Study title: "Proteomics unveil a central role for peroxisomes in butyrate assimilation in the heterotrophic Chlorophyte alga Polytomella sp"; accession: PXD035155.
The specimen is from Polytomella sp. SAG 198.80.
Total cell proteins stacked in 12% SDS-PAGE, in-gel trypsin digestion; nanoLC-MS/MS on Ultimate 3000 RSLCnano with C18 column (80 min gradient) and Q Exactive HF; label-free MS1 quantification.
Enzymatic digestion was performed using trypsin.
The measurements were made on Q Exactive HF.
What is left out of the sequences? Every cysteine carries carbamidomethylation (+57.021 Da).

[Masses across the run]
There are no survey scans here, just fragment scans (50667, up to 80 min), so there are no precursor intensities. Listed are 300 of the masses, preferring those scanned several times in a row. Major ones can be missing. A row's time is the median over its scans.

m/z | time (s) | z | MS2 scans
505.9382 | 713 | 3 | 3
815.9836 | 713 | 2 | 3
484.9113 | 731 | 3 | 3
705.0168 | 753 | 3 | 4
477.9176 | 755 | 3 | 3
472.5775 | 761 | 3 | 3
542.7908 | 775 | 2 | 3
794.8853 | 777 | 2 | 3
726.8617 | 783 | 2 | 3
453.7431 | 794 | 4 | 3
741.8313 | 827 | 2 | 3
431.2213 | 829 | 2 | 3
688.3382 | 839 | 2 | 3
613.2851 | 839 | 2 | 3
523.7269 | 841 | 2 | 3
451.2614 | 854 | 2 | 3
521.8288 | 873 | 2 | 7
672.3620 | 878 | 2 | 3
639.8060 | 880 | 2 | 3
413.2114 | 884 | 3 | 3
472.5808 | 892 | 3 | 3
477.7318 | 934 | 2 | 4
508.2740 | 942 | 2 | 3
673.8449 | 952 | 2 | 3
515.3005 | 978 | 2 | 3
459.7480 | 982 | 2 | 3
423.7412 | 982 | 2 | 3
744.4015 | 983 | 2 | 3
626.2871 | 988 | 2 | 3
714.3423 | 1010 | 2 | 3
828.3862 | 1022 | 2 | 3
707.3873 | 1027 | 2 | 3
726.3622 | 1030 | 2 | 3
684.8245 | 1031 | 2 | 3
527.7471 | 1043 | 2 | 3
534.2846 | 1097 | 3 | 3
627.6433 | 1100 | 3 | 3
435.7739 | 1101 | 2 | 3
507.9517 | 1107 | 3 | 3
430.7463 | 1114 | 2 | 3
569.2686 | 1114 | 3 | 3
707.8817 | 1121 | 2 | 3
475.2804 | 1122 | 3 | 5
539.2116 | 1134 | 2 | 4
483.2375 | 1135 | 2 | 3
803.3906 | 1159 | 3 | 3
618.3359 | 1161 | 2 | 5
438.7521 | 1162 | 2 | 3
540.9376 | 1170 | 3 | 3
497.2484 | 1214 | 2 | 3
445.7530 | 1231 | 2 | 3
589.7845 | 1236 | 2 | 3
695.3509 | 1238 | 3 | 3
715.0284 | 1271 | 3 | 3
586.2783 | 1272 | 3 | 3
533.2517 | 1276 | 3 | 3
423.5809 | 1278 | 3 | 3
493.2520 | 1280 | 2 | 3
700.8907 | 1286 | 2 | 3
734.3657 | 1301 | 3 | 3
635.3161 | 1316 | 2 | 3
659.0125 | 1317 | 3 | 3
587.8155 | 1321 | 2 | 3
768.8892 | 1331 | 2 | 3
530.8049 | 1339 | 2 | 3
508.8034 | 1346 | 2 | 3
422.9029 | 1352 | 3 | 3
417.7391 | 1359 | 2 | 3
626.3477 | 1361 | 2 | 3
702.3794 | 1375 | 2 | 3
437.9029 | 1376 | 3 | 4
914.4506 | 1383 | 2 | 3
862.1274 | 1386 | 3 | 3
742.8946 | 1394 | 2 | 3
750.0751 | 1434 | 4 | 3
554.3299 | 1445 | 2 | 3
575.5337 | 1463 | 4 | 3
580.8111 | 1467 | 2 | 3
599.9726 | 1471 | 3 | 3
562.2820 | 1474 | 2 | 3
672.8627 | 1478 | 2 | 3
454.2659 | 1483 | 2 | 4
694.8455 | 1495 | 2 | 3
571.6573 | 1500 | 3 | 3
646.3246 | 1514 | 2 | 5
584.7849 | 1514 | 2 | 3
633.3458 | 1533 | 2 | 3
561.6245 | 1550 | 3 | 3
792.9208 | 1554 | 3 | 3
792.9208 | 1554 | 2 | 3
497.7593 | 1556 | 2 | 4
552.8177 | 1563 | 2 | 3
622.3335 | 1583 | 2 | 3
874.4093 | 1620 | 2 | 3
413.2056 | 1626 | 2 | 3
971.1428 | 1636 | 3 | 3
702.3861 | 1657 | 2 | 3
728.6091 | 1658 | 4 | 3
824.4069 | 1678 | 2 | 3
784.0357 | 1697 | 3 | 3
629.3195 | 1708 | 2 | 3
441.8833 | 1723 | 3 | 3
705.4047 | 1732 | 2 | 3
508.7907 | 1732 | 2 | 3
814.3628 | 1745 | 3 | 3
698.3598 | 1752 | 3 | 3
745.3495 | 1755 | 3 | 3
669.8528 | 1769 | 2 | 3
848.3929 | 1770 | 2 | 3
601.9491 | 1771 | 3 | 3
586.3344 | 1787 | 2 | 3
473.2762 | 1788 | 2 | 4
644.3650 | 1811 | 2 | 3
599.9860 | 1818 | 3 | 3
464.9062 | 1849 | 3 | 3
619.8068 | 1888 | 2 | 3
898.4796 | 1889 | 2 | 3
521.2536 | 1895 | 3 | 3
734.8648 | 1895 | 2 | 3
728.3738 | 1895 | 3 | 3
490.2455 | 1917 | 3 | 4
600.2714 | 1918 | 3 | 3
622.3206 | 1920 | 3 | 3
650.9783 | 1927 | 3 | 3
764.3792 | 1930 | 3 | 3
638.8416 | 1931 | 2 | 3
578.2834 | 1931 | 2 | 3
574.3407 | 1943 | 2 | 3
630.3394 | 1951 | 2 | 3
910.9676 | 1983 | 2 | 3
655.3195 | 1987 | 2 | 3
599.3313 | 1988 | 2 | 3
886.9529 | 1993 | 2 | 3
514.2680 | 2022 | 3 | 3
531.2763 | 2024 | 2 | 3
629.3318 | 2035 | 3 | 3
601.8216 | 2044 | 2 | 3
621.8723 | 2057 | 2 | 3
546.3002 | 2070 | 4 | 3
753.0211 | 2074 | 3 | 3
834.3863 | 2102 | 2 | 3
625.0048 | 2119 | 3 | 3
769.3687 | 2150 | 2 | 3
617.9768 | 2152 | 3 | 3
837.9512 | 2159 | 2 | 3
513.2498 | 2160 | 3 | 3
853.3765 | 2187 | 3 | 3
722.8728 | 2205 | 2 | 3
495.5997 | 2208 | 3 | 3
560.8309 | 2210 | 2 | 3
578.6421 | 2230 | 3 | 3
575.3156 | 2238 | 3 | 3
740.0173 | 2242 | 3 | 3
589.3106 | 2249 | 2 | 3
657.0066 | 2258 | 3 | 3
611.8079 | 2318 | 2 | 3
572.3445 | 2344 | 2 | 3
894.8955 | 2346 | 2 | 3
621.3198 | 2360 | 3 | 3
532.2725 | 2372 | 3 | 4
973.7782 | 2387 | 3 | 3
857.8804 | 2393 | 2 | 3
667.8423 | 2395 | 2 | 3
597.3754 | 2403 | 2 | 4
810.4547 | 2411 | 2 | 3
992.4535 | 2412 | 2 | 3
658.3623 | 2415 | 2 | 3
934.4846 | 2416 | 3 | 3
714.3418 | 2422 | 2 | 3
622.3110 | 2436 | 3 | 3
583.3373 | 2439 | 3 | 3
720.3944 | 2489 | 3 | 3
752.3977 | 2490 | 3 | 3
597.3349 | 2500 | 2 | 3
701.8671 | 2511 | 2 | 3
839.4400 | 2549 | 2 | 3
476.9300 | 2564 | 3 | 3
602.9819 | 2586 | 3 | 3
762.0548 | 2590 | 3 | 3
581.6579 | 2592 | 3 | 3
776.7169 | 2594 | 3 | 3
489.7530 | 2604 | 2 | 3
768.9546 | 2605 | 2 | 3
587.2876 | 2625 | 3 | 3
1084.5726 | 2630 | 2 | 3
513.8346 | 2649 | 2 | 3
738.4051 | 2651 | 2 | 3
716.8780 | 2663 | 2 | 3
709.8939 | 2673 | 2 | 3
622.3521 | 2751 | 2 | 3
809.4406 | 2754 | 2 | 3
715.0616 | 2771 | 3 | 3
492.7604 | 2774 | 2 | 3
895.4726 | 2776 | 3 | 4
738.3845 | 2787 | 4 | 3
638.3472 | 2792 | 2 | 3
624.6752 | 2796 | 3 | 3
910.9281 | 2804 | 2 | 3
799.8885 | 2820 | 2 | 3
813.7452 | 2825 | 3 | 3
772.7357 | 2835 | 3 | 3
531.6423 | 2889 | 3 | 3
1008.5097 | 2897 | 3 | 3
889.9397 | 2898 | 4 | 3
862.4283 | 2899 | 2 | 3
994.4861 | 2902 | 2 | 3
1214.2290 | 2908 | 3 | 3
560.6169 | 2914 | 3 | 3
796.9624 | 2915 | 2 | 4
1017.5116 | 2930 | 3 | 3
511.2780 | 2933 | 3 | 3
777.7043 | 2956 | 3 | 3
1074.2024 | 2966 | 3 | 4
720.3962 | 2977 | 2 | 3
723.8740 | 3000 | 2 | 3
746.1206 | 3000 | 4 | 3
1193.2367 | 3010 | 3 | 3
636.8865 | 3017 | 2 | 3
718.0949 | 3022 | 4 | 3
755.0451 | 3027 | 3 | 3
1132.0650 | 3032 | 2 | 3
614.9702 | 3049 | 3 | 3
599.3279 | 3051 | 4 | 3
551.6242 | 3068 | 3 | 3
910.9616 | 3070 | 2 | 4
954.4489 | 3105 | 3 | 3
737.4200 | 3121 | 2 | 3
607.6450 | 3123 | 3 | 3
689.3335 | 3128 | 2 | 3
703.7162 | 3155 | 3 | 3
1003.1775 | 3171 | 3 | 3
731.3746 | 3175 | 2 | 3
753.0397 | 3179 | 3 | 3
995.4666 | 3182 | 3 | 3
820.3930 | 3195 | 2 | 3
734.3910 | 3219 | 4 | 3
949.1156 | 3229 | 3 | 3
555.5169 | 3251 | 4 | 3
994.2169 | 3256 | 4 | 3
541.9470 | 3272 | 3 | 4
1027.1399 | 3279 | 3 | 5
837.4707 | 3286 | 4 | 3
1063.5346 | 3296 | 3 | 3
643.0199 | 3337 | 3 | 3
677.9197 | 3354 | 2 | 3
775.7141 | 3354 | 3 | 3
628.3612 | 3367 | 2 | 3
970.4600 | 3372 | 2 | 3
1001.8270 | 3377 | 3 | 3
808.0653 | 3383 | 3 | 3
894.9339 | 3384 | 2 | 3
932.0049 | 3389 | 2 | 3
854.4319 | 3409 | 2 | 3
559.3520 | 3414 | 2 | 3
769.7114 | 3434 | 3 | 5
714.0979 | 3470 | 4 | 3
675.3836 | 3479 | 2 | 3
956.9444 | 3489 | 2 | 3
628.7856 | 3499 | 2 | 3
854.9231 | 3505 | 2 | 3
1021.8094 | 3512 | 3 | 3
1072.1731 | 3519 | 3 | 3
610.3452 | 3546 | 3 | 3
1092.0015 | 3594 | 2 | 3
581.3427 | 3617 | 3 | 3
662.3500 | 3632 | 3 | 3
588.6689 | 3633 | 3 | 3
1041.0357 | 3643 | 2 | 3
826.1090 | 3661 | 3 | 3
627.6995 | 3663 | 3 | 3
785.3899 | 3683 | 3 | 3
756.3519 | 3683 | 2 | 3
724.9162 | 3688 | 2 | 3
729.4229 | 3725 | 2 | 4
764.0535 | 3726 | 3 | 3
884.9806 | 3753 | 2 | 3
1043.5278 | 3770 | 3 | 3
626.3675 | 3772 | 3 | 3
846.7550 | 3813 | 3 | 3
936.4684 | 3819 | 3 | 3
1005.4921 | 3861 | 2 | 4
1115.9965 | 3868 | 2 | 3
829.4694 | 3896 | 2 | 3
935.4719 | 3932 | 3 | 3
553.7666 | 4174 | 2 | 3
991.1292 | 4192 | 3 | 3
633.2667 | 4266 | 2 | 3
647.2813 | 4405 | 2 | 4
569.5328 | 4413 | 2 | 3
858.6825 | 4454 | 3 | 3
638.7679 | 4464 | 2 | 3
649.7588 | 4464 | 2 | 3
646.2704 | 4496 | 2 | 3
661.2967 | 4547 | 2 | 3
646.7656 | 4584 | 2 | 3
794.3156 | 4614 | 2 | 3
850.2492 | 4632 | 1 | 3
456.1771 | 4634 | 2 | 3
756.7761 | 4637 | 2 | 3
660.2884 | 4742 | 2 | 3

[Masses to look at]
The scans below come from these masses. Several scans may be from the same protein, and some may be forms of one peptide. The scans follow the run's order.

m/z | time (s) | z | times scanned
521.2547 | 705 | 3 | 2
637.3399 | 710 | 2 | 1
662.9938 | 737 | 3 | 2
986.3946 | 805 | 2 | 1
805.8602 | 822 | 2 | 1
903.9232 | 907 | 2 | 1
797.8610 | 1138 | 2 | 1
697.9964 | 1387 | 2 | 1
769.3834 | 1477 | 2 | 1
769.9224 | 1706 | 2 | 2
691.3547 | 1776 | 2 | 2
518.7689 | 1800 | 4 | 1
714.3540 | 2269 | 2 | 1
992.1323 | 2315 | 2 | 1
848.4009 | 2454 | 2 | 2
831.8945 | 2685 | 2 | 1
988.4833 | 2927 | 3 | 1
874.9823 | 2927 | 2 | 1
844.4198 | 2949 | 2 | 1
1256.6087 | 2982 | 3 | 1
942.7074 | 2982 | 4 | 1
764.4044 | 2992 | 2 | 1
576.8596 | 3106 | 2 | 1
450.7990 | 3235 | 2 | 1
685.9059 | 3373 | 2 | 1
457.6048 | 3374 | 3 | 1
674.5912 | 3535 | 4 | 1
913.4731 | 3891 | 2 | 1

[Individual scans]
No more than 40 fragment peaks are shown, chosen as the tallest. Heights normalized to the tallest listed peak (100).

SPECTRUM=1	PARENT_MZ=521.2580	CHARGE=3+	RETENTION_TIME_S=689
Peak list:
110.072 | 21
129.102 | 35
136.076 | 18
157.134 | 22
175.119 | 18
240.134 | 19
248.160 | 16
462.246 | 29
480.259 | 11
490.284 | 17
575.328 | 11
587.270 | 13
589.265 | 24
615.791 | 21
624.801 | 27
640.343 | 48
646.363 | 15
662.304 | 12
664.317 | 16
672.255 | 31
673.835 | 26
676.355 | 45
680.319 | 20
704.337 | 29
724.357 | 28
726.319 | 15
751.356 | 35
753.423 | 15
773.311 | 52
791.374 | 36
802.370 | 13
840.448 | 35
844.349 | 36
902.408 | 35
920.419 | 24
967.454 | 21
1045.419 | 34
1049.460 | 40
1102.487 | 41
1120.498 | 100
Assignments: [(248.160, "y2+"), (490.284, "y4+"), (676.355, "y6+"), (791.374, "y7+"), (920.419, "y8+"), (1049.460, "y9+"), (1120.498, "y10+"), (624.801, "y11++"), (129.102, "y1-H2O+"), (902.408, "y8-H2O+"), (1102.487, "y10-H2O+"), (615.791, "y11-H2O++"), (680.319, "y12-H2O++"), (157.134, "a2+")]
Matches:
- ALEKAEEDGEEITK [high, 99%]

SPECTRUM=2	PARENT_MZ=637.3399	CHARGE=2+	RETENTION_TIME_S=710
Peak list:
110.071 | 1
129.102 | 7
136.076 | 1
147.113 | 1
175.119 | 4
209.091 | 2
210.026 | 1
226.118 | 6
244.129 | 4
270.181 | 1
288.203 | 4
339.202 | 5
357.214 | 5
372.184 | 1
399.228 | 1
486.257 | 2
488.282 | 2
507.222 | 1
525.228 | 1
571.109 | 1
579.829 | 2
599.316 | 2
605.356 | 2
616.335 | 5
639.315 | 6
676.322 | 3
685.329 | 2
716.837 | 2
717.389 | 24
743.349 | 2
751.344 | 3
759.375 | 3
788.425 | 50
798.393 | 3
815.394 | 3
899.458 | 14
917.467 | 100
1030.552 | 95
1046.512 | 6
Assignments: [(175.119, "y1+"), (288.203, "y2+"), (488.282, "y4+"), (717.389, "y6+"), (788.425, "y7+"), (917.467, "y8+"), (1030.552, "y9+"), (579.829, "y10++"), (244.129, "b2+"), (357.214, "b3+"), (486.257, "b4+"), (599.316, "y5-NH3+"), (899.458, "y8-H2O+"), (226.118, "b2-H2O+"), (339.202, "b3-H2O+")]
Matches:
- DKLEATQAEIR [high, 99%]

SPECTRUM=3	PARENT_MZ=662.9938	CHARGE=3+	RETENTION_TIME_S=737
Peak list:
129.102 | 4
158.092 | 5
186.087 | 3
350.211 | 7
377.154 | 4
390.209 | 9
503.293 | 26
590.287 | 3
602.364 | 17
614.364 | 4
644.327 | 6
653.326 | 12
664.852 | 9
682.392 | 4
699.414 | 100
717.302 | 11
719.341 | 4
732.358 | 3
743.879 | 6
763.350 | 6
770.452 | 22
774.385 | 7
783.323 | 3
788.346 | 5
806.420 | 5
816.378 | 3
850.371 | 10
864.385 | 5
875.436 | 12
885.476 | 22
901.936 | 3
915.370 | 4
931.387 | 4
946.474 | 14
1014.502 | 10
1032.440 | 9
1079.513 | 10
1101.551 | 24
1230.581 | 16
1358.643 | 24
Assignments: [(390.209, "y3+"), (503.293, "y4+"), (602.364, "y5+"), (699.414, "y6+"), (350.211, "y6++"), (770.452, "y7+"), (885.476, "y8+"), (1101.551, "y10+"), (1358.643, "y12+"), (743.879, "y13++"), (186.087, "b2+"), (682.392, "y6-NH3+"), (158.092, "a2+")]
Matches:
- NATDVKQESEDAPVISQR [high, 99%]

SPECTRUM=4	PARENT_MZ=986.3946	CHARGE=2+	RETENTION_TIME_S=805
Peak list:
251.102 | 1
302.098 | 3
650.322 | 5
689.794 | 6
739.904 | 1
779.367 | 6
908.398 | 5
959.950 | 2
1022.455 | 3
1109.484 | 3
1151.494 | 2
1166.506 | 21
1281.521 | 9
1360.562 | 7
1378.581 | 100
Assignments: [(650.322, "y6+"), (779.367, "y7+"), (908.398, "y8+"), (1022.455, "y9+"), (1109.484, "y10+"), (1166.506, "y11+"), (1281.521, "y12+"), (1378.581, "y13+"), (689.794, "y13++"), (302.098, "b3+"), (1360.562, "y13-H2O+"), (251.102, "internal SY")]
Matches:
- GEDYEPDGSNEEGSYAPR [high, 99%]

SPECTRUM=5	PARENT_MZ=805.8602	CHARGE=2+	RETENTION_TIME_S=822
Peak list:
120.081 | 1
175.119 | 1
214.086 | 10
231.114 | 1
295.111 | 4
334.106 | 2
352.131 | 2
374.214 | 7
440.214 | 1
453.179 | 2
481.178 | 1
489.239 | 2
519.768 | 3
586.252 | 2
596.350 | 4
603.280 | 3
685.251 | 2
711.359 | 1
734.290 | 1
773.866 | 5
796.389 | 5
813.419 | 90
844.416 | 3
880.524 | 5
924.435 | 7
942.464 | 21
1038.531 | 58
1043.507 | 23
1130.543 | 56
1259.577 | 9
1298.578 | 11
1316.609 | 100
Assignments: [(175.119, "y1+"), (374.214, "y3+"), (489.239, "y4+"), (603.280, "y5+"), (813.419, "y7+"), (942.464, "y8+"), (1043.507, "y9+"), (1130.543, "y10+"), (1259.577, "y11+"), (1316.609, "y12+"), (295.111, "b2+"), (352.131, "b3+"), (481.178, "b4+"), (586.252, "y5-NH3+"), (796.389, "y7-NH3+"), (1298.578, "y12-H2O+"), (231.114, "b2-CH4SO+"), (453.179, "a4+"), (334.106, "internal M[+15.9949]GE"), (440.214, "internal PLND"), (120.081, "F immonium")]
Matches:
- FM[+15.9949]GESTEPLNDAQR [high, 99%]

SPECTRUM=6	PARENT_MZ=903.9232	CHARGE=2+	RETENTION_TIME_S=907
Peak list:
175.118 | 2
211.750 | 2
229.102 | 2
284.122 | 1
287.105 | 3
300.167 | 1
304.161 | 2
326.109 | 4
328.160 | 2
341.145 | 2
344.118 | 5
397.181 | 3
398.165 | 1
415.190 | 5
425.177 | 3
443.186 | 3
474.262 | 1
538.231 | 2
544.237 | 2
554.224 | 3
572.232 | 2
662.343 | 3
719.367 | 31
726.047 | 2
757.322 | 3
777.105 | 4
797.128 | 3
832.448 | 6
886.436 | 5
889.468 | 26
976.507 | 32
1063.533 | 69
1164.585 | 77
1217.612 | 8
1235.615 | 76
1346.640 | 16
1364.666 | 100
Assignments: [(175.118, "y1+"), (304.161, "y2+"), (474.262, "y4+"), (662.343, "y6+"), (719.367, "y7+"), (832.448, "y8+"), (889.468, "y9+"), (976.507, "y10+"), (1063.533, "y11+"), (1164.585, "y12+"), (1235.615, "y13+"), (1364.666, "y14+"), (344.118, "b5+"), (443.186, "b6+"), (572.232, "b7+"), (1217.612, "y13-H2O+"), (1346.640, "y14-H2O+"), (326.109, "b5-H2O+"), (425.177, "b6-H2O+"), (554.224, "b7-H2O+"), (415.190, "a6+"), (544.237, "a7+")]
Matches:
- DGGGGVEATSSGIGSTAVER [high, 99%]

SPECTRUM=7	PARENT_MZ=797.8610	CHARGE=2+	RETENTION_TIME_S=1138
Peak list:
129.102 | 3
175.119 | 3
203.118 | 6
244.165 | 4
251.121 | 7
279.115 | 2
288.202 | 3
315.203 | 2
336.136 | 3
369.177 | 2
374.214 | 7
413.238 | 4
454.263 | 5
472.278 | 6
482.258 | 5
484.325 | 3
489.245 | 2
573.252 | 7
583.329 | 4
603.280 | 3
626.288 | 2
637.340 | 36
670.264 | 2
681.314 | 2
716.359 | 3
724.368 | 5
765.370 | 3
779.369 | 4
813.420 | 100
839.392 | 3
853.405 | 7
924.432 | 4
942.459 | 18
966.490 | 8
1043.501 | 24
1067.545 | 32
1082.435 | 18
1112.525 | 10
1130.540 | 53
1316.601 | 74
Against scan 5, the neutral mass is about 16.00 Da lighter. The peaks in common include scan 5's y3+, y4+, y5+, y7+, y8+, y9+, y10+ and y12+. Shifted by that mass: that scan's b2+ to 279.115, b3+ to 336.136.
Assignments: [(175.119, "y1+"), (374.214, "y3+"), (489.245, "y4+"), (603.280, "y5+"), (716.359, "y6+"), (813.420, "y7+"), (942.459, "y8+"), (1043.501, "y9+"), (1130.540, "y10+"), (1316.601, "y12+"), (279.115, "b2+"), (336.136, "b3+"), (1112.525, "y10-H2O+"), (251.121, "a2+")]
Matches:
- FMGESTEPLNDAQR [high, 99%]

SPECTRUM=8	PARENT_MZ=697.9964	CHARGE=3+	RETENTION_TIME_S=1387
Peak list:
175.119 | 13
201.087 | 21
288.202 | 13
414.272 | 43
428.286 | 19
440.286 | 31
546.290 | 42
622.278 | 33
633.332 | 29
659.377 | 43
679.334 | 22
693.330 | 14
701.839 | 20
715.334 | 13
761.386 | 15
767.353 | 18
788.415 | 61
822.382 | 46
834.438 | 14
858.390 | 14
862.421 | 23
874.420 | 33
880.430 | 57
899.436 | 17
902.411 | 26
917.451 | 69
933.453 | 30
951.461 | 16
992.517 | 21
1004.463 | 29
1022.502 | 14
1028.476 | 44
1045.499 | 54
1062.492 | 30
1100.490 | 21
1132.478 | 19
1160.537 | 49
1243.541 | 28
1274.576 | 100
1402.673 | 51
Assignments: [(175.119, "y1+"), (288.202, "y2+"), (546.290, "y4+"), (659.377, "y5+"), (788.415, "y6+"), (917.451, "y7+"), (1045.499, "y8+"), (1160.537, "y9+"), (1274.576, "y10+"), (1402.673, "y11+"), (701.839, "y11++"), (767.353, "y12++"), (201.087, "b2+"), (899.436, "y7-H2O+"), (1028.476, "y8-NH3+"), (693.330, "y11-NH3++"), (822.382, "y13-H2O++")]
Matches:
- AEVEQMKNDQEELEELR selected as M+2 [high, 98%]

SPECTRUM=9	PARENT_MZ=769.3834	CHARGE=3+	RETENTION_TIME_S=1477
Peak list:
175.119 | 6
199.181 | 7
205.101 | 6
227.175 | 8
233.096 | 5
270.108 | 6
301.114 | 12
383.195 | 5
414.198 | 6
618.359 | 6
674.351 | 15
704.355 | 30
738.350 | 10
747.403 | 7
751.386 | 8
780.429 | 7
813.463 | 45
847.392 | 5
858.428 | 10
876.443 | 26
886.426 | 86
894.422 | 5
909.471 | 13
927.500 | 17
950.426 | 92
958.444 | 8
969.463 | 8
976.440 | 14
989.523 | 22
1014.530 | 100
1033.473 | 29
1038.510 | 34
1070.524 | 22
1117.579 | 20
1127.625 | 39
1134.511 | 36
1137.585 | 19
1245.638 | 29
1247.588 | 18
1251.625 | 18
Assignments: [(175.119, "y1+"), (618.359, "y6+"), (747.403, "y7+"), (876.443, "y8+"), (989.523, "y9+"), (1117.579, "y10+"), (1245.638, "y11+"), (858.428, "y8-H2O+")]
Matches:
- QALADESSQKQQLEETLASAR selected as M+3 [low, 60%]
- QALADESSQ[+0.9840]KQQLEETLASAR selected as M+2 [very low, 20%]
- Q[+0.9840]ALADESSQKQQLEETLASAR selected as M+2 [very low, 5%]
- anything else [very low, 15%]
The 1 Da shift has two readings: isotope or deamidation.

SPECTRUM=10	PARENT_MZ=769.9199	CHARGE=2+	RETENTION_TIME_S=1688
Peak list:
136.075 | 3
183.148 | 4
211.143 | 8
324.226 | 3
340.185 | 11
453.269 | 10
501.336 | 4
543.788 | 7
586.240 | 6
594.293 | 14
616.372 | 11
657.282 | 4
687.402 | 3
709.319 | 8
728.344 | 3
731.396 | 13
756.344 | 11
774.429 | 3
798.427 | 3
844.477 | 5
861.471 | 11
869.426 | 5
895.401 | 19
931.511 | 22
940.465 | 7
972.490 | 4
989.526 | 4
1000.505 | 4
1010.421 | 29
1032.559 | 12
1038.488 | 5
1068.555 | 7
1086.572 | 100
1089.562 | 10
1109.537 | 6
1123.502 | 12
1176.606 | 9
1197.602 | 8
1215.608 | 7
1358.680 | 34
Assignments: [(501.336, "y5+"), (616.372, "y6+"), (687.402, "y7+"), (774.429, "y8+"), (861.471, "y9+"), (989.526, "y10+"), (1086.572, "y11+"), (543.788, "y11++"), (1215.608, "y12+"), (211.143, "b2+"), (324.226, "b3+"), (453.269, "b4+"), (1038.488, "b10+"), (1109.537, "b11+"), (972.490, "y10-NH3+"), (1068.555, "y11-H2O+"), (1197.602, "y12-H2O+"), (183.148, "a2+"), (340.185, "internal PLE"), (586.240, "internal PQSSAD")]
Matches:
- LPLEPQSSADAVLAK [high, 99%]

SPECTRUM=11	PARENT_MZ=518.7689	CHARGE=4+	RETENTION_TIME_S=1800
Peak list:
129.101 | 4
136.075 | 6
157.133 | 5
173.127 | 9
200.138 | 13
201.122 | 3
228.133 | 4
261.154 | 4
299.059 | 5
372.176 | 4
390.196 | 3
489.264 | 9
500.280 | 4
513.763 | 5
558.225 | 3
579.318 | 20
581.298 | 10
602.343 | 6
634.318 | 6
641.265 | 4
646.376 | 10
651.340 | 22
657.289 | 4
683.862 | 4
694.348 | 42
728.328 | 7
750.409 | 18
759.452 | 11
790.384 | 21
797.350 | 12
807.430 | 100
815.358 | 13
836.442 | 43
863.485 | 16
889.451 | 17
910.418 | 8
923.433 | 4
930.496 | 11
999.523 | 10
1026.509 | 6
Assignments: [(646.376, "y5+"), (759.452, "y6+"), (558.225, "b4+"), (657.289, "b5+"), (728.328, "b6+"), (815.358, "b7+"), (129.101, "y1-H2O+"), (999.523, "y8-NH3+"), (797.350, "b7-H2O+"), (136.075, "Y immonium")]
Matches:
- YEQHVASLQQELEELKK [fairly high, 90%]

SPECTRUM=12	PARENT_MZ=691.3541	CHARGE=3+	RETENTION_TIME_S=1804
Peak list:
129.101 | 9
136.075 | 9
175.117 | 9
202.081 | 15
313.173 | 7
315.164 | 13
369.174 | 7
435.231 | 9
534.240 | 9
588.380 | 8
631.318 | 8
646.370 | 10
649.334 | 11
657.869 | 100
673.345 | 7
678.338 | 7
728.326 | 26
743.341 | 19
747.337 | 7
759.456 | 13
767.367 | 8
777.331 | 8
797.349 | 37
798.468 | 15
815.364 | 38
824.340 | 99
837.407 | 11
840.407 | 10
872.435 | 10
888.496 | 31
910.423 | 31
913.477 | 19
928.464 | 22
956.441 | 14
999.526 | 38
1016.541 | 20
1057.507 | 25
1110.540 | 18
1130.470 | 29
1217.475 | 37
The same neutral mass as scan 11, at another charge and at about the same time. Shared peaks include scan 11's b6+, b7+, y5+ and y6+.
Assignments: [(646.370, "y5+"), (759.456, "y6+"), (888.496, "y7+"), (1016.541, "y8+"), (728.326, "b6+"), (815.364, "b7+"), (928.464, "b8+"), (129.101, "y1-H2O+"), (999.526, "y8-NH3+"), (797.349, "b7-H2O+"), (910.423, "b8-H2O+"), (136.075, "Y immonium")]
Matches:
- YEQHVASLQQELEELKK [fairly high, 90%]

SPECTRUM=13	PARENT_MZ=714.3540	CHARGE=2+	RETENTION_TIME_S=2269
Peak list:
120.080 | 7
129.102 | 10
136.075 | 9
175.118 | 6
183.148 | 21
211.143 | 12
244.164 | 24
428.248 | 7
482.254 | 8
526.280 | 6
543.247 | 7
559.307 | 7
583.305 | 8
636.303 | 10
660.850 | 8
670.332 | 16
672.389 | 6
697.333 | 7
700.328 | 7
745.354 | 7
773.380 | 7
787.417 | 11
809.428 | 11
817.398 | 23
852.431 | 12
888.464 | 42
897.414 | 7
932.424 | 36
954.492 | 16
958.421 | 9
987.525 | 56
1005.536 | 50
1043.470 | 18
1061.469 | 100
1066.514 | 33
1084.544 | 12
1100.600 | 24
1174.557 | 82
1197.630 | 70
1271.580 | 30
Assignments: [(482.254, "y4+"), (583.305, "y5+"), (670.332, "y6+"), (817.398, "y7+"), (932.424, "y8+"), (1061.469, "y9+"), (1174.557, "y10+"), (636.303, "y11++"), (129.102, "a2+"), (120.080, "F immonium")]
Matches:
- GVPLEDFSTFSTK [high, 99%]

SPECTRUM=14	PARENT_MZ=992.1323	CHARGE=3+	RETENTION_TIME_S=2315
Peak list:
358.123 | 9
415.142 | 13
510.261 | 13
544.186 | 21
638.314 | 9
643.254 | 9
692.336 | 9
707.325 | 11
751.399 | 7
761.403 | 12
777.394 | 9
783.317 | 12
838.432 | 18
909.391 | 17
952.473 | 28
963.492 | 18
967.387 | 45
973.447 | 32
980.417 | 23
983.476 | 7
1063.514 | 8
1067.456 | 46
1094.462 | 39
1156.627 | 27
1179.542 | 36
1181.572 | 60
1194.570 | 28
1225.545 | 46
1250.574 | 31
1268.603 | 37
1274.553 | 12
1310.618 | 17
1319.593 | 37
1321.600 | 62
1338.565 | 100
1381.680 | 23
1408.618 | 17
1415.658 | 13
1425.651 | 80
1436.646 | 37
Assignments: [(510.261, "y4+"), (638.314, "y5+"), (751.399, "y6+"), (838.432, "y7+"), (952.473, "y8+"), (1181.572, "y10+"), (1310.618, "y11+"), (1425.651, "y12+"), (1436.646, "y25++"), (1321.600, "b12+"), (1063.514, "y9-NH3+"), (1408.618, "y12-NH3+")]
Matches:
- TLM[+15.9949]FVNVSPSDNNIDETQNSLQYATR selected as M+1 [medium, 65%]
- TLM[+15.9949]FVNVSPSDN[+0.9840]NIDETQNSLQYATR [very low, 5%]
- TLM[+15.9949]FVN[+0.9840]VSPSDNNIDETQNSLQYATR [very low, 5%]
- TLM[+15.9949]FVNVSPSDNN[+0.9840]IDETQNSLQYATR [very low, 5%]
The 1 Da shift has two readings: isotope or deamidation.

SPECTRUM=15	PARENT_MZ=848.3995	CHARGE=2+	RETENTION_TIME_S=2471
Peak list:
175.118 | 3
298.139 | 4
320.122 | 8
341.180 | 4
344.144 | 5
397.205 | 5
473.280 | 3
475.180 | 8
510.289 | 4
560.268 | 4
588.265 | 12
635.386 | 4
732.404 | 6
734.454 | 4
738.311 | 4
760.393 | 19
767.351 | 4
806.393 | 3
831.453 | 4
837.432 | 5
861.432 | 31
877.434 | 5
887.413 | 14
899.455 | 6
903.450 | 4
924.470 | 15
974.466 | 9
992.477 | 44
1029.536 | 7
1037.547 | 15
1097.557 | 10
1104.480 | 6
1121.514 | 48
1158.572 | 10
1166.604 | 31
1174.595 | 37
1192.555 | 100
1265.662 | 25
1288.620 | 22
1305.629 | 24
Assignments: [(175.118, "y1+"), (473.280, "y4+"), (760.393, "y7+"), (861.432, "y8+"), (992.477, "y9+"), (1121.514, "y10+"), (1192.555, "y11+"), (1305.629, "y12+"), (320.122, "b3+"), (974.466, "y9-H2O+"), (588.265, "y11-NH3++"), (1288.620, "y12-NH3+")]
Matches:
- GFDALAEMTGTEGQLR [high, 99%]

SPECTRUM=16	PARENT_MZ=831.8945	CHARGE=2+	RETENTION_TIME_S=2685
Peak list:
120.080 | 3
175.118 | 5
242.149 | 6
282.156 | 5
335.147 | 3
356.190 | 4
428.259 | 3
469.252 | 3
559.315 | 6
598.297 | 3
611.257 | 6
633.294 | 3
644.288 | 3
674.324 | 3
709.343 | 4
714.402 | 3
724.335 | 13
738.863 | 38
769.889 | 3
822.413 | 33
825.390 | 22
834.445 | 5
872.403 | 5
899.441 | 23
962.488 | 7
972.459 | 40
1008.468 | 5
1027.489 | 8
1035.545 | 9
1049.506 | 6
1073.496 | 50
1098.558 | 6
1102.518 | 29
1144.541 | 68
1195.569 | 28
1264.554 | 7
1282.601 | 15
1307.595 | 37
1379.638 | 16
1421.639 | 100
Assignments: [(175.118, "y1+"), (335.147, "y2+"), (611.257, "y4+"), (724.335, "y5+"), (825.390, "y6+"), (972.459, "y7+"), (1073.496, "y8+"), (1144.541, "y9+"), (1307.595, "y10+"), (1421.639, "y11+"), (242.149, "b2+"), (356.190, "b3+"), (120.080, "F immonium")]
Matches:
- LQNYATFTLFECR [high, 99%]

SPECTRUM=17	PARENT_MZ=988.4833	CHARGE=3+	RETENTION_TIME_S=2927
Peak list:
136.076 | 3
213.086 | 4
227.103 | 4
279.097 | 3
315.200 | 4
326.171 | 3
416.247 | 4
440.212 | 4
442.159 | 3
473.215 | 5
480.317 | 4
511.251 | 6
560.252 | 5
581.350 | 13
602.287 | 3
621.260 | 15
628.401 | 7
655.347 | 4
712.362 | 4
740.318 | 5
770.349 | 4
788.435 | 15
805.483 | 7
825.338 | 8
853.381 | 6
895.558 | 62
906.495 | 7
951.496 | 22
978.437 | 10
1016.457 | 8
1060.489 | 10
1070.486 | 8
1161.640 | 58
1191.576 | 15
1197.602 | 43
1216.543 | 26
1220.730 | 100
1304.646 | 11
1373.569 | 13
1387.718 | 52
Assignments: [(315.200, "y3+"), (416.247, "y4+"), (628.401, "y6+"), (895.558, "y9+"), (1220.730, "y12+"), (279.097, "b2+"), (442.159, "b3+"), (326.171, "internal PDI"), (473.215, "internal PFNN"), (480.317, "internal PAVLV"), (136.076, "Y immonium")]
Matches:
- YDYSQSPFNNPEATEPDIPAVLVTPAK [fairly high, 90%]

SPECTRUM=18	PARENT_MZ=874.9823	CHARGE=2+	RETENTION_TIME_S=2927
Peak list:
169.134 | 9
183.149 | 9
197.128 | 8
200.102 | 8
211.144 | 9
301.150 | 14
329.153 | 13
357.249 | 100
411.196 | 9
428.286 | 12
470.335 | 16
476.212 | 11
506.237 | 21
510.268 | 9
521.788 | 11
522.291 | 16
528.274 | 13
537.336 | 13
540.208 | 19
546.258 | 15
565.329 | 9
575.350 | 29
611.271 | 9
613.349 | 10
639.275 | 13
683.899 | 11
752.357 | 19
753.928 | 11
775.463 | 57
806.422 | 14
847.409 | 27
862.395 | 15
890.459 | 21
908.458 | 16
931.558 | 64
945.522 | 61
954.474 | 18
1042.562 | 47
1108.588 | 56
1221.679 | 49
Assignments: [(357.249, "y3+"), (470.335, "y4+"), (945.522, "y8+"), (1108.588, "y9+"), (1221.679, "y10+"), (301.150, "b3+"), (528.274, "b6+"), (411.196, "b5-H2O+"), (510.268, "b6-H2O+"), (476.212, "internal FNDV"), (540.208, "internal YFND")]
Matches:
- TAQAGVIYFNDVIPLK [fairly high, 90%]

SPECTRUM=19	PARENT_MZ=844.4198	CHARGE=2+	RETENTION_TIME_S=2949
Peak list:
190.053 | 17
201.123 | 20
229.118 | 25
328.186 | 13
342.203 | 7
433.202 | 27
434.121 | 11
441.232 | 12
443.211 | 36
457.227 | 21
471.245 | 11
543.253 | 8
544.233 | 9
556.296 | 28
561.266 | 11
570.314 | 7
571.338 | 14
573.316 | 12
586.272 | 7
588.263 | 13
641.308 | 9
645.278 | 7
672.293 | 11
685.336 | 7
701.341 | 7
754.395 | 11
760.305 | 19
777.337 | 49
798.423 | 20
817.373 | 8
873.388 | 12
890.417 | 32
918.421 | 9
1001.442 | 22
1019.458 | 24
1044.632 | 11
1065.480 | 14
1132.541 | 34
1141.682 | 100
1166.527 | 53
Assignments: [(433.202, "y4+"), (561.266, "y5+"), (777.337, "y7+"), (890.417, "y8+"), (1019.458, "y9+"), (1132.541, "y10+"), (229.118, "b2+"), (328.186, "b3+"), (443.211, "b4+"), (556.296, "b5+"), (798.423, "b7+"), (543.253, "y5-H2O+"), (544.233, "y5-NH3+"), (672.293, "y6-H2O+"), (760.305, "y7-NH3+"), (873.388, "y8-NH3+"), (1001.442, "y9-H2O+"), (201.123, "a2+"), (342.203, "internal DLL"), (471.245, "internal DLLE")]
Matches:
- DIVDLLEISEQKDGN [high, 99%]

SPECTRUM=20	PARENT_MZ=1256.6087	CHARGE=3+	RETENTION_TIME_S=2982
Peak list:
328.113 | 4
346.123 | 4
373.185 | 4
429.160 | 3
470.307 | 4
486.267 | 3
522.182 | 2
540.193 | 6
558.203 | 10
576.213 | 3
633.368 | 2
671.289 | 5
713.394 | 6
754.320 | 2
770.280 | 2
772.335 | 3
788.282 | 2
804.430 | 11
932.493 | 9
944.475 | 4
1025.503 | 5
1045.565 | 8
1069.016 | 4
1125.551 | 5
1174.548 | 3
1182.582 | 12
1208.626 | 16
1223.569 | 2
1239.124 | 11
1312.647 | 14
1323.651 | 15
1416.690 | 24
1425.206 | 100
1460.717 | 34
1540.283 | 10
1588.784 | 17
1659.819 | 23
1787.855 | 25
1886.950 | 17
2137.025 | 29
Assignments: [(470.307, "y4+"), (633.368, "y5+"), (804.430, "y7+"), (932.493, "y8+"), (1045.565, "y9+"), (1208.626, "y10+"), (1323.651, "y11+"), (1460.717, "y12+"), (1588.784, "y13+"), (1659.819, "y14+"), (1787.855, "y15+"), (1886.950, "y16+"), (1025.503, "y17++"), (2137.025, "y18+"), (1069.016, "y18++"), (1125.551, "y19++"), (1182.582, "y20++"), (1239.124, "y21++"), (1312.647, "y22++"), (1425.206, "y24++"), (1540.283, "y26++"), (346.123, "b3+"), (576.213, "b5+"), (1416.690, "y24-NH3++"), (328.113, "b3-H2O+"), (558.203, "b5-H2O+"), (671.289, "b6-H2O+"), (772.335, "b7-H2O+"), (373.185, "internal PQF"), (486.267, "internal PQFI"), (713.394, "internal PQFINL")]
Matches:
- ETDETITEPQFINLSYVQAQHDYLQGNYPVVR [high, 99%]

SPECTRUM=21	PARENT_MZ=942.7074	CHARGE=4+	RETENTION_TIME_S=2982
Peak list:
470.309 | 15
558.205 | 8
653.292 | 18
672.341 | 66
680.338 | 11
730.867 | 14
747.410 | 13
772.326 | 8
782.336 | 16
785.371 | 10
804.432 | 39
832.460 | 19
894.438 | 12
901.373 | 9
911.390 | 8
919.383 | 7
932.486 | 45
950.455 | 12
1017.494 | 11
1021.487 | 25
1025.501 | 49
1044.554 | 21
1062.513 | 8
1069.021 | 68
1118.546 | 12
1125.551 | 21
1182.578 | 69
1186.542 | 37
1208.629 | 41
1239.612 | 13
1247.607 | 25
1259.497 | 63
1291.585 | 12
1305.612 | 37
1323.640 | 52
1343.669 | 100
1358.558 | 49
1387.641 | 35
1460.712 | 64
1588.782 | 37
Same neutral mass as scan 20, in a different charge state and at about the same time. Shared peaks include scan 20's y10+, y11+, y12+, y13+, y17++, y18++, y19++ and y20++.
Assignments: [(470.309, "y4+"), (747.410, "y6+"), (804.432, "y7+"), (932.486, "y8+"), (1208.629, "y10+"), (1323.640, "y11+"), (1460.712, "y12+"), (730.867, "y12++"), (1588.782, "y13+"), (894.438, "y15++"), (1025.501, "y17++"), (1069.021, "y18++"), (1125.551, "y19++"), (1182.578, "y20++"), (919.383, "b8+"), (1291.585, "b11+"), (558.205, "b5-H2O+"), (772.326, "b7-H2O+"), (901.373, "b8-H2O+"), (1387.641, "b12-NH3+")]
Matches:
- ETDETITEPQFINLSYVQAQHDYLQGNYPVVR [fairly high, 90%]

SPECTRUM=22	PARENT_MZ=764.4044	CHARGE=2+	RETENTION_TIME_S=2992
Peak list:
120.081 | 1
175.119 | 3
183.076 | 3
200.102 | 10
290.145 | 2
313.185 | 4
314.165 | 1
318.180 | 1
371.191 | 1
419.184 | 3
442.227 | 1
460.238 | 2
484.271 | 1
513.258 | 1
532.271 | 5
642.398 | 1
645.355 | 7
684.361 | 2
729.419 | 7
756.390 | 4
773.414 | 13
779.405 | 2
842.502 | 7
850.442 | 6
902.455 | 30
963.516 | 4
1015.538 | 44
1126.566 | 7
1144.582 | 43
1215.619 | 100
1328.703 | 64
Assignments: [(175.119, "y1+"), (290.145, "y2+"), (419.184, "y3+"), (532.271, "y4+"), (645.355, "y5+"), (773.414, "y6+"), (902.455, "y7+"), (1015.538, "y8+"), (1144.582, "y9+"), (1215.619, "y10+"), (1328.703, "y11+"), (200.102, "b2+"), (313.185, "b3+"), (756.390, "y6-NH3+"), (1126.566, "y9-H2O+"), (183.076, "b2-NH3+"), (371.191, "internal LEQ"), (442.227, "internal QIAE")]
Matches:
- AQIAELEQLLEDR [high, 99%]

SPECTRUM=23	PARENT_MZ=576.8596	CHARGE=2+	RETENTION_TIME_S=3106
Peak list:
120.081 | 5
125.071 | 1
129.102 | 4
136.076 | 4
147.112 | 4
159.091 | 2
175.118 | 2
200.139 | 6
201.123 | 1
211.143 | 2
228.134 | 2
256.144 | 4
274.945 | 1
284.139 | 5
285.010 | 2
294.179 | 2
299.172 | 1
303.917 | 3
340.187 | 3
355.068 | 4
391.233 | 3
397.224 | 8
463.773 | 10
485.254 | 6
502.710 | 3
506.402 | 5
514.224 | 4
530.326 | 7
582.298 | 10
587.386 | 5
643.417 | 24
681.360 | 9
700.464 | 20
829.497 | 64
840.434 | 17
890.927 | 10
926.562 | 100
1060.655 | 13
Assignments: [(147.112, "y1+"), (530.326, "y5+"), (643.417, "y6+"), (829.497, "y7+"), (926.562, "y8+"), (463.773, "y8++"), (129.102, "y1-H2O+"), (200.139, "internal LN-CO"), (211.143, "internal LP"), (228.134, "internal LN"), (256.144, "internal PW-CO"), (284.139, "internal PW"), (299.172, "internal LNA"), (397.224, "internal LPW"), (485.254, "internal WLNA"), (159.091, "W immonium")]
Matches:
- LLPWLNAVVK [high, 99%]

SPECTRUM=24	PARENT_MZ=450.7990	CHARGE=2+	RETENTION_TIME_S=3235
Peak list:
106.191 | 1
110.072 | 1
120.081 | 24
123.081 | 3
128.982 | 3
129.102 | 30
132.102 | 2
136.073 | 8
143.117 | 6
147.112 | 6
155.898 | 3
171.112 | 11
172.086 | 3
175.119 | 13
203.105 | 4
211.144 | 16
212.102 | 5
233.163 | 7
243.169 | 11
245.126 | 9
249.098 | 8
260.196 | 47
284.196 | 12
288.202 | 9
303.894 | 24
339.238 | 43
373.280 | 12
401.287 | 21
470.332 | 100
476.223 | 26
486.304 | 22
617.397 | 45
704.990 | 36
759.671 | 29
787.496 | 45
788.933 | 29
Assignments: [(132.102, "y1+"), (260.196, "y2+"), (373.280, "y3+"), (470.332, "y4+"), (617.397, "y5+"), (171.112, "b2+"), (284.196, "b3+"), (243.169, "y2-NH3+"), (143.117, "a2+"), (211.144, "internal PL"), (245.126, "internal FP"), (339.238, "internal PLK"), (486.304, "internal FPLK"), (120.081, "F immonium")]
Matches:
- LGLFPLKI [high, 99%]

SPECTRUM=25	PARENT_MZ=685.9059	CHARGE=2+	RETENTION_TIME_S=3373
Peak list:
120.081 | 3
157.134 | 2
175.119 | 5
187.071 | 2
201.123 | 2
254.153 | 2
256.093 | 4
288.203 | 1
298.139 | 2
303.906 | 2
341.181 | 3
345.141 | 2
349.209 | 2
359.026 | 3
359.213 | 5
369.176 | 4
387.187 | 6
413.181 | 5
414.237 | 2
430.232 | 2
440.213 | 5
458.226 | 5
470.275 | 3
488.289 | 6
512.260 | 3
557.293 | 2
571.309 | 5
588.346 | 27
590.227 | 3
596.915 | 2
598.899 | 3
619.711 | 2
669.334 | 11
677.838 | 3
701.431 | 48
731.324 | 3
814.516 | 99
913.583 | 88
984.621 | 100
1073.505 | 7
Assignments: [(175.119, "y1+"), (288.203, "y2+"), (588.346, "y5+"), (701.431, "y6+"), (814.516, "y7+"), (913.583, "y8+"), (984.621, "y9+"), (187.071, "b2+"), (387.187, "b4+"), (458.226, "b5+"), (557.293, "b6+"), (470.275, "y4-NH3+"), (256.093, "b3-H2O+"), (369.176, "b4-H2O+"), (440.213, "b5-H2O+"), (430.232, "a5+"), (201.123, "internal SL"), (414.237, "internal LTQA")]
Matches:
- ADSLAVLLTQAIR [high, 99%]

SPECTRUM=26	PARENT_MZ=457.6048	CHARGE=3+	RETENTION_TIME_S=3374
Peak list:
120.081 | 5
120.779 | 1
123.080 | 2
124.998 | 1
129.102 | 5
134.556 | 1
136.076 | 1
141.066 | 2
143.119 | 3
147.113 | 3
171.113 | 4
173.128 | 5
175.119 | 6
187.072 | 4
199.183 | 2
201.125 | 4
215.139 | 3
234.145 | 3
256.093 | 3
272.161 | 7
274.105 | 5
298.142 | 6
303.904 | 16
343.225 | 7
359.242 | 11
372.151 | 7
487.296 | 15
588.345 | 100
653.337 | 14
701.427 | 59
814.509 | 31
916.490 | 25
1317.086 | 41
The same neutral mass as scan 25, in a different charge state and at about the same time. Shared peaks include that scan's b2+, y1+, y5+, y6+ and y7+.
Assignments: [(175.119, "y1+"), (359.242, "y3+"), (487.296, "y4+"), (588.345, "y5+"), (701.427, "y6+"), (814.509, "y7+"), (187.072, "b2+"), (274.105, "b3+"), (256.093, "b3-H2O+"), (143.119, "internal AV-CO"), (171.113, "internal AV"), (173.128, "internal SL-CO"), (201.125, "internal SL"), (215.139, "internal LT"), (272.161, "internal SLA")]
Matches:
- ADSLAVLLTQAIR [high, 99%]

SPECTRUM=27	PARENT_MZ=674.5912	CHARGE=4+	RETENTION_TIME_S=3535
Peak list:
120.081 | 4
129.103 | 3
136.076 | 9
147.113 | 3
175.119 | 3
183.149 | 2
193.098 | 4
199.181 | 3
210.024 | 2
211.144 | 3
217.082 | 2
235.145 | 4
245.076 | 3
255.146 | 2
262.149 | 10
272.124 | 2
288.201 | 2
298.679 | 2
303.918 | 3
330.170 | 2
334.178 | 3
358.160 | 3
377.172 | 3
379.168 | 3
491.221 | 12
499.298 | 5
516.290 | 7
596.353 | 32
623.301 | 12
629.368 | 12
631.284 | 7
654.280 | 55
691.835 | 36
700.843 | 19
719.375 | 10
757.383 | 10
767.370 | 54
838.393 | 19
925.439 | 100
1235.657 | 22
Assignments: [(175.119, "y1+"), (262.149, "y2+"), (377.172, "y3+"), (491.221, "y4+"), (654.280, "y5+"), (767.370, "y6+"), (838.393, "y7+"), (925.439, "y8+"), (700.843, "b12++"), (757.383, "b13++"), (120.081, "b2-H2O++"), (691.835, "b12-H2O++"), (217.082, "internal SE"), (245.076, "internal DE"), (358.160, "internal DEL"), (136.076, "Y immonium")]
Matches:
- QKDDKISEIVDELASVSALYNDSR [fairly high, 90%]

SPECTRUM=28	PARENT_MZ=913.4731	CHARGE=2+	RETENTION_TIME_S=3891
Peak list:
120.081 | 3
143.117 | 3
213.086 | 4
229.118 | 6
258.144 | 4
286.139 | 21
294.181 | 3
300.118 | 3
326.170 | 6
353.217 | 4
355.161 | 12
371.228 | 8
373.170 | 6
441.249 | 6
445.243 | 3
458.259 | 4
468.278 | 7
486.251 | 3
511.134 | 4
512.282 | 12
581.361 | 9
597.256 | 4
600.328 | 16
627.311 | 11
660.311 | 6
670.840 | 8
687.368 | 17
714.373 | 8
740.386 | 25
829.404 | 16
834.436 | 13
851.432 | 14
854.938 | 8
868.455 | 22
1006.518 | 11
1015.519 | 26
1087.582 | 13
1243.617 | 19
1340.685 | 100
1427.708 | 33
Assignments: [(294.181, "y2+"), (441.249, "y3+"), (512.282, "y4+"), (627.311, "y5+"), (740.386, "y6+"), (868.455, "y7+"), (1015.519, "y8+"), (1243.617, "y10+"), (1340.685, "y11+"), (670.840, "y11++"), (1427.708, "y12+"), (714.373, "y12++"), (229.118, "b2+"), (286.139, "b3+"), (486.251, "b5+"), (851.432, "y7-NH3+"), (258.144, "a3+"), (458.259, "a5+"), (213.086, "internal PD"), (300.118, "internal SPD"), (326.170, "internal PDL"), (373.170, "internal DGLS"), (120.081, "F immonium")]
Matches:
- LDGLSPDLFQLDAFFK [high, 99%]

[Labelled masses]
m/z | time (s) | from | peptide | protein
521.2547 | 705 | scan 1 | ALEKAEEDGEEITK | Uncharacterized protein (A0A7S0UX38)
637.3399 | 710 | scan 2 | DKLEATQAEIR | Kinesin motor domain-containing protein (A0A7S0Y9G8)
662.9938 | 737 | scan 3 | NATDVKQESEDAPVISQR | Uncharacterized protein (A0A7S0V771)
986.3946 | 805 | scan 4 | GEDYEPDGSNEEGSYAPR | Kinesin motor domain-containing protein (A0A7S0Y9G8)
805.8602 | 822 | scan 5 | FM[+15.9949]GESTEPLNDAQR | Kinesin motor domain-containing protein (A0A7S0Y9G8)
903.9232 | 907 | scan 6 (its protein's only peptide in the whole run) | DGGGGVEATSSGIGSTAVER | Uncharacterized protein (A0A7S0YHT3) (rests on one peptide)
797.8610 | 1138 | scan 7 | FMGESTEPLNDAQR | Kinesin motor domain-containing protein (A0A7S0Y9G8)
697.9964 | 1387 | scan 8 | AEVEQMKNDQEELEELR selected as M+2 | Kinesin motor domain-containing protein (A0A7S0Y9G8)
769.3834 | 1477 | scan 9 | QALADESSQKQQLEETLASAR selected as M+3 (uncertain) | Kinesin motor domain-containing protein (A0A7S0Y9G8)
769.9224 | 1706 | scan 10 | LPLEPQSSADAVLAK | Beta-adaptin appendage C-terminal subdomain domain-containing protein (A0A7S0UQH9)
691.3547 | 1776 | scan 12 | YEQHVASLQQELEELKK | Kinesin motor domain-containing protein (A0A7S0Y9G8)
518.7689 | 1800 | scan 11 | YEQHVASLQQELEELKK | Kinesin motor domain-containing protein (A0A7S0Y9G8)
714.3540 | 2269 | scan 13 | GVPLEDFSTFSTK | Uncharacterized protein (A0A7S0UX38)
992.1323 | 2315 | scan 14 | TLM[+15.9949]FVNVSPSDNNIDETQNSLQYATR selected as M+1 (uncertain) | Kinesin motor domain-containing protein (A0A7S0Y9G8)
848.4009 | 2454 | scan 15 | GFDALAEMTGTEGQLR | Uncharacterized protein (A0A7S0YGK7)
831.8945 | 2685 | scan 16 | LQNYATFTLFECR | Kinesin motor domain-containing protein (A0A7S0Y9G8)
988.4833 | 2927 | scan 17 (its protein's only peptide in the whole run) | YDYSQSPFNNPEATEPDIPAVLVTPAK | Uncharacterized protein (A0A7S0UUM7) (rests on one peptide)
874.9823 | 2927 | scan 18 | TAQAGVIYFNDVIPLK | Beta-adaptin appendage C-terminal subdomain domain-containing protein (A0A7S0UQH9)
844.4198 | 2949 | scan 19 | DIVDLLEISEQKDGN | Kinesin motor domain-containing protein (A0A7S0Y9G8)
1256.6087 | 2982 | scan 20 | ETDETITEPQFINLSYVQAQHDYLQGNYPVVR | Kinesin motor domain-containing protein (A0A7S0Y9G8)
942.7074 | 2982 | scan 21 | ETDETITEPQFINLSYVQAQHDYLQGNYPVVR | Kinesin motor domain-containing protein (A0A7S0Y9G8)
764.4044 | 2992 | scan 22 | AQIAELEQLLEDR | Kinesin motor domain-containing protein (A0A7S0Y9G8)
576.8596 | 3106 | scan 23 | LLPWLNAVVK | Small-subunit processome Utp12 domain-containing protein (A0A7S0YFI3)
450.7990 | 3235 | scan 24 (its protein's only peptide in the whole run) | LGLFPLKI | CHCH domain-containing protein (A0A7S0US07) (rests on one peptide)
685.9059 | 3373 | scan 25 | ADSLAVLLTQAIR | Small-subunit processome Utp12 domain-containing protein (A0A7S0YFI3)
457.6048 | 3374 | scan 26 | ADSLAVLLTQAIR | Small-subunit processome Utp12 domain-containing protein (A0A7S0YFI3)
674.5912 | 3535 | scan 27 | QKDDKISEIVDELASVSALYNDSR | Kinesin motor domain-containing protein (A0A7S0Y9G8)
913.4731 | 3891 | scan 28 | LDGLSPDLFQLDAFFK | Kinesin motor domain-containing protein (A0A7S0Y9G8)

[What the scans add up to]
- Scans 1 and 13: 2 peptides of Uncharacterized protein (PPAR00522_LOCUS8092, A0A7S0UX38, Polytomella parva). These scans cover residues 88-101 and 408-420 of its 440 residues.
- Scans 2, 4, 5, 7, 8, 9, 11, 12, 14, 16, 19, 20, 21, 22, 27 and 28: 13 peptides of Kinesin motor domain-containing protein (PPAR00522_LOCUS4121, A0A7S0Y9G8, Polytomella parva). These scans cover residues 2-19, 23-38, 107-120, 272-284, 339-370, 582-598, 626-646, 689-701, 749-759, 764-804, 1152-1177 and 1216-1230 of its 1230 residues.
- Scans 10 and 18: 2 peptides of Beta-adaptin appendage C-terminal subdomain domain-containing protein (PPAR00522_LOCUS5183, A0A7S0UQH9, Polytomella parva). These scans cover residues 157-172 and 201-215 of its 257 residues.
- Scans 23, 25 and 26: 2 peptides of Small-subunit processome Utp12 domain-containing protein (PPAR00522_LOCUS9798, A0A7S0YFI3, Polytomella parva). These scans cover residues 35-47 and 101-110 of its 239 residues.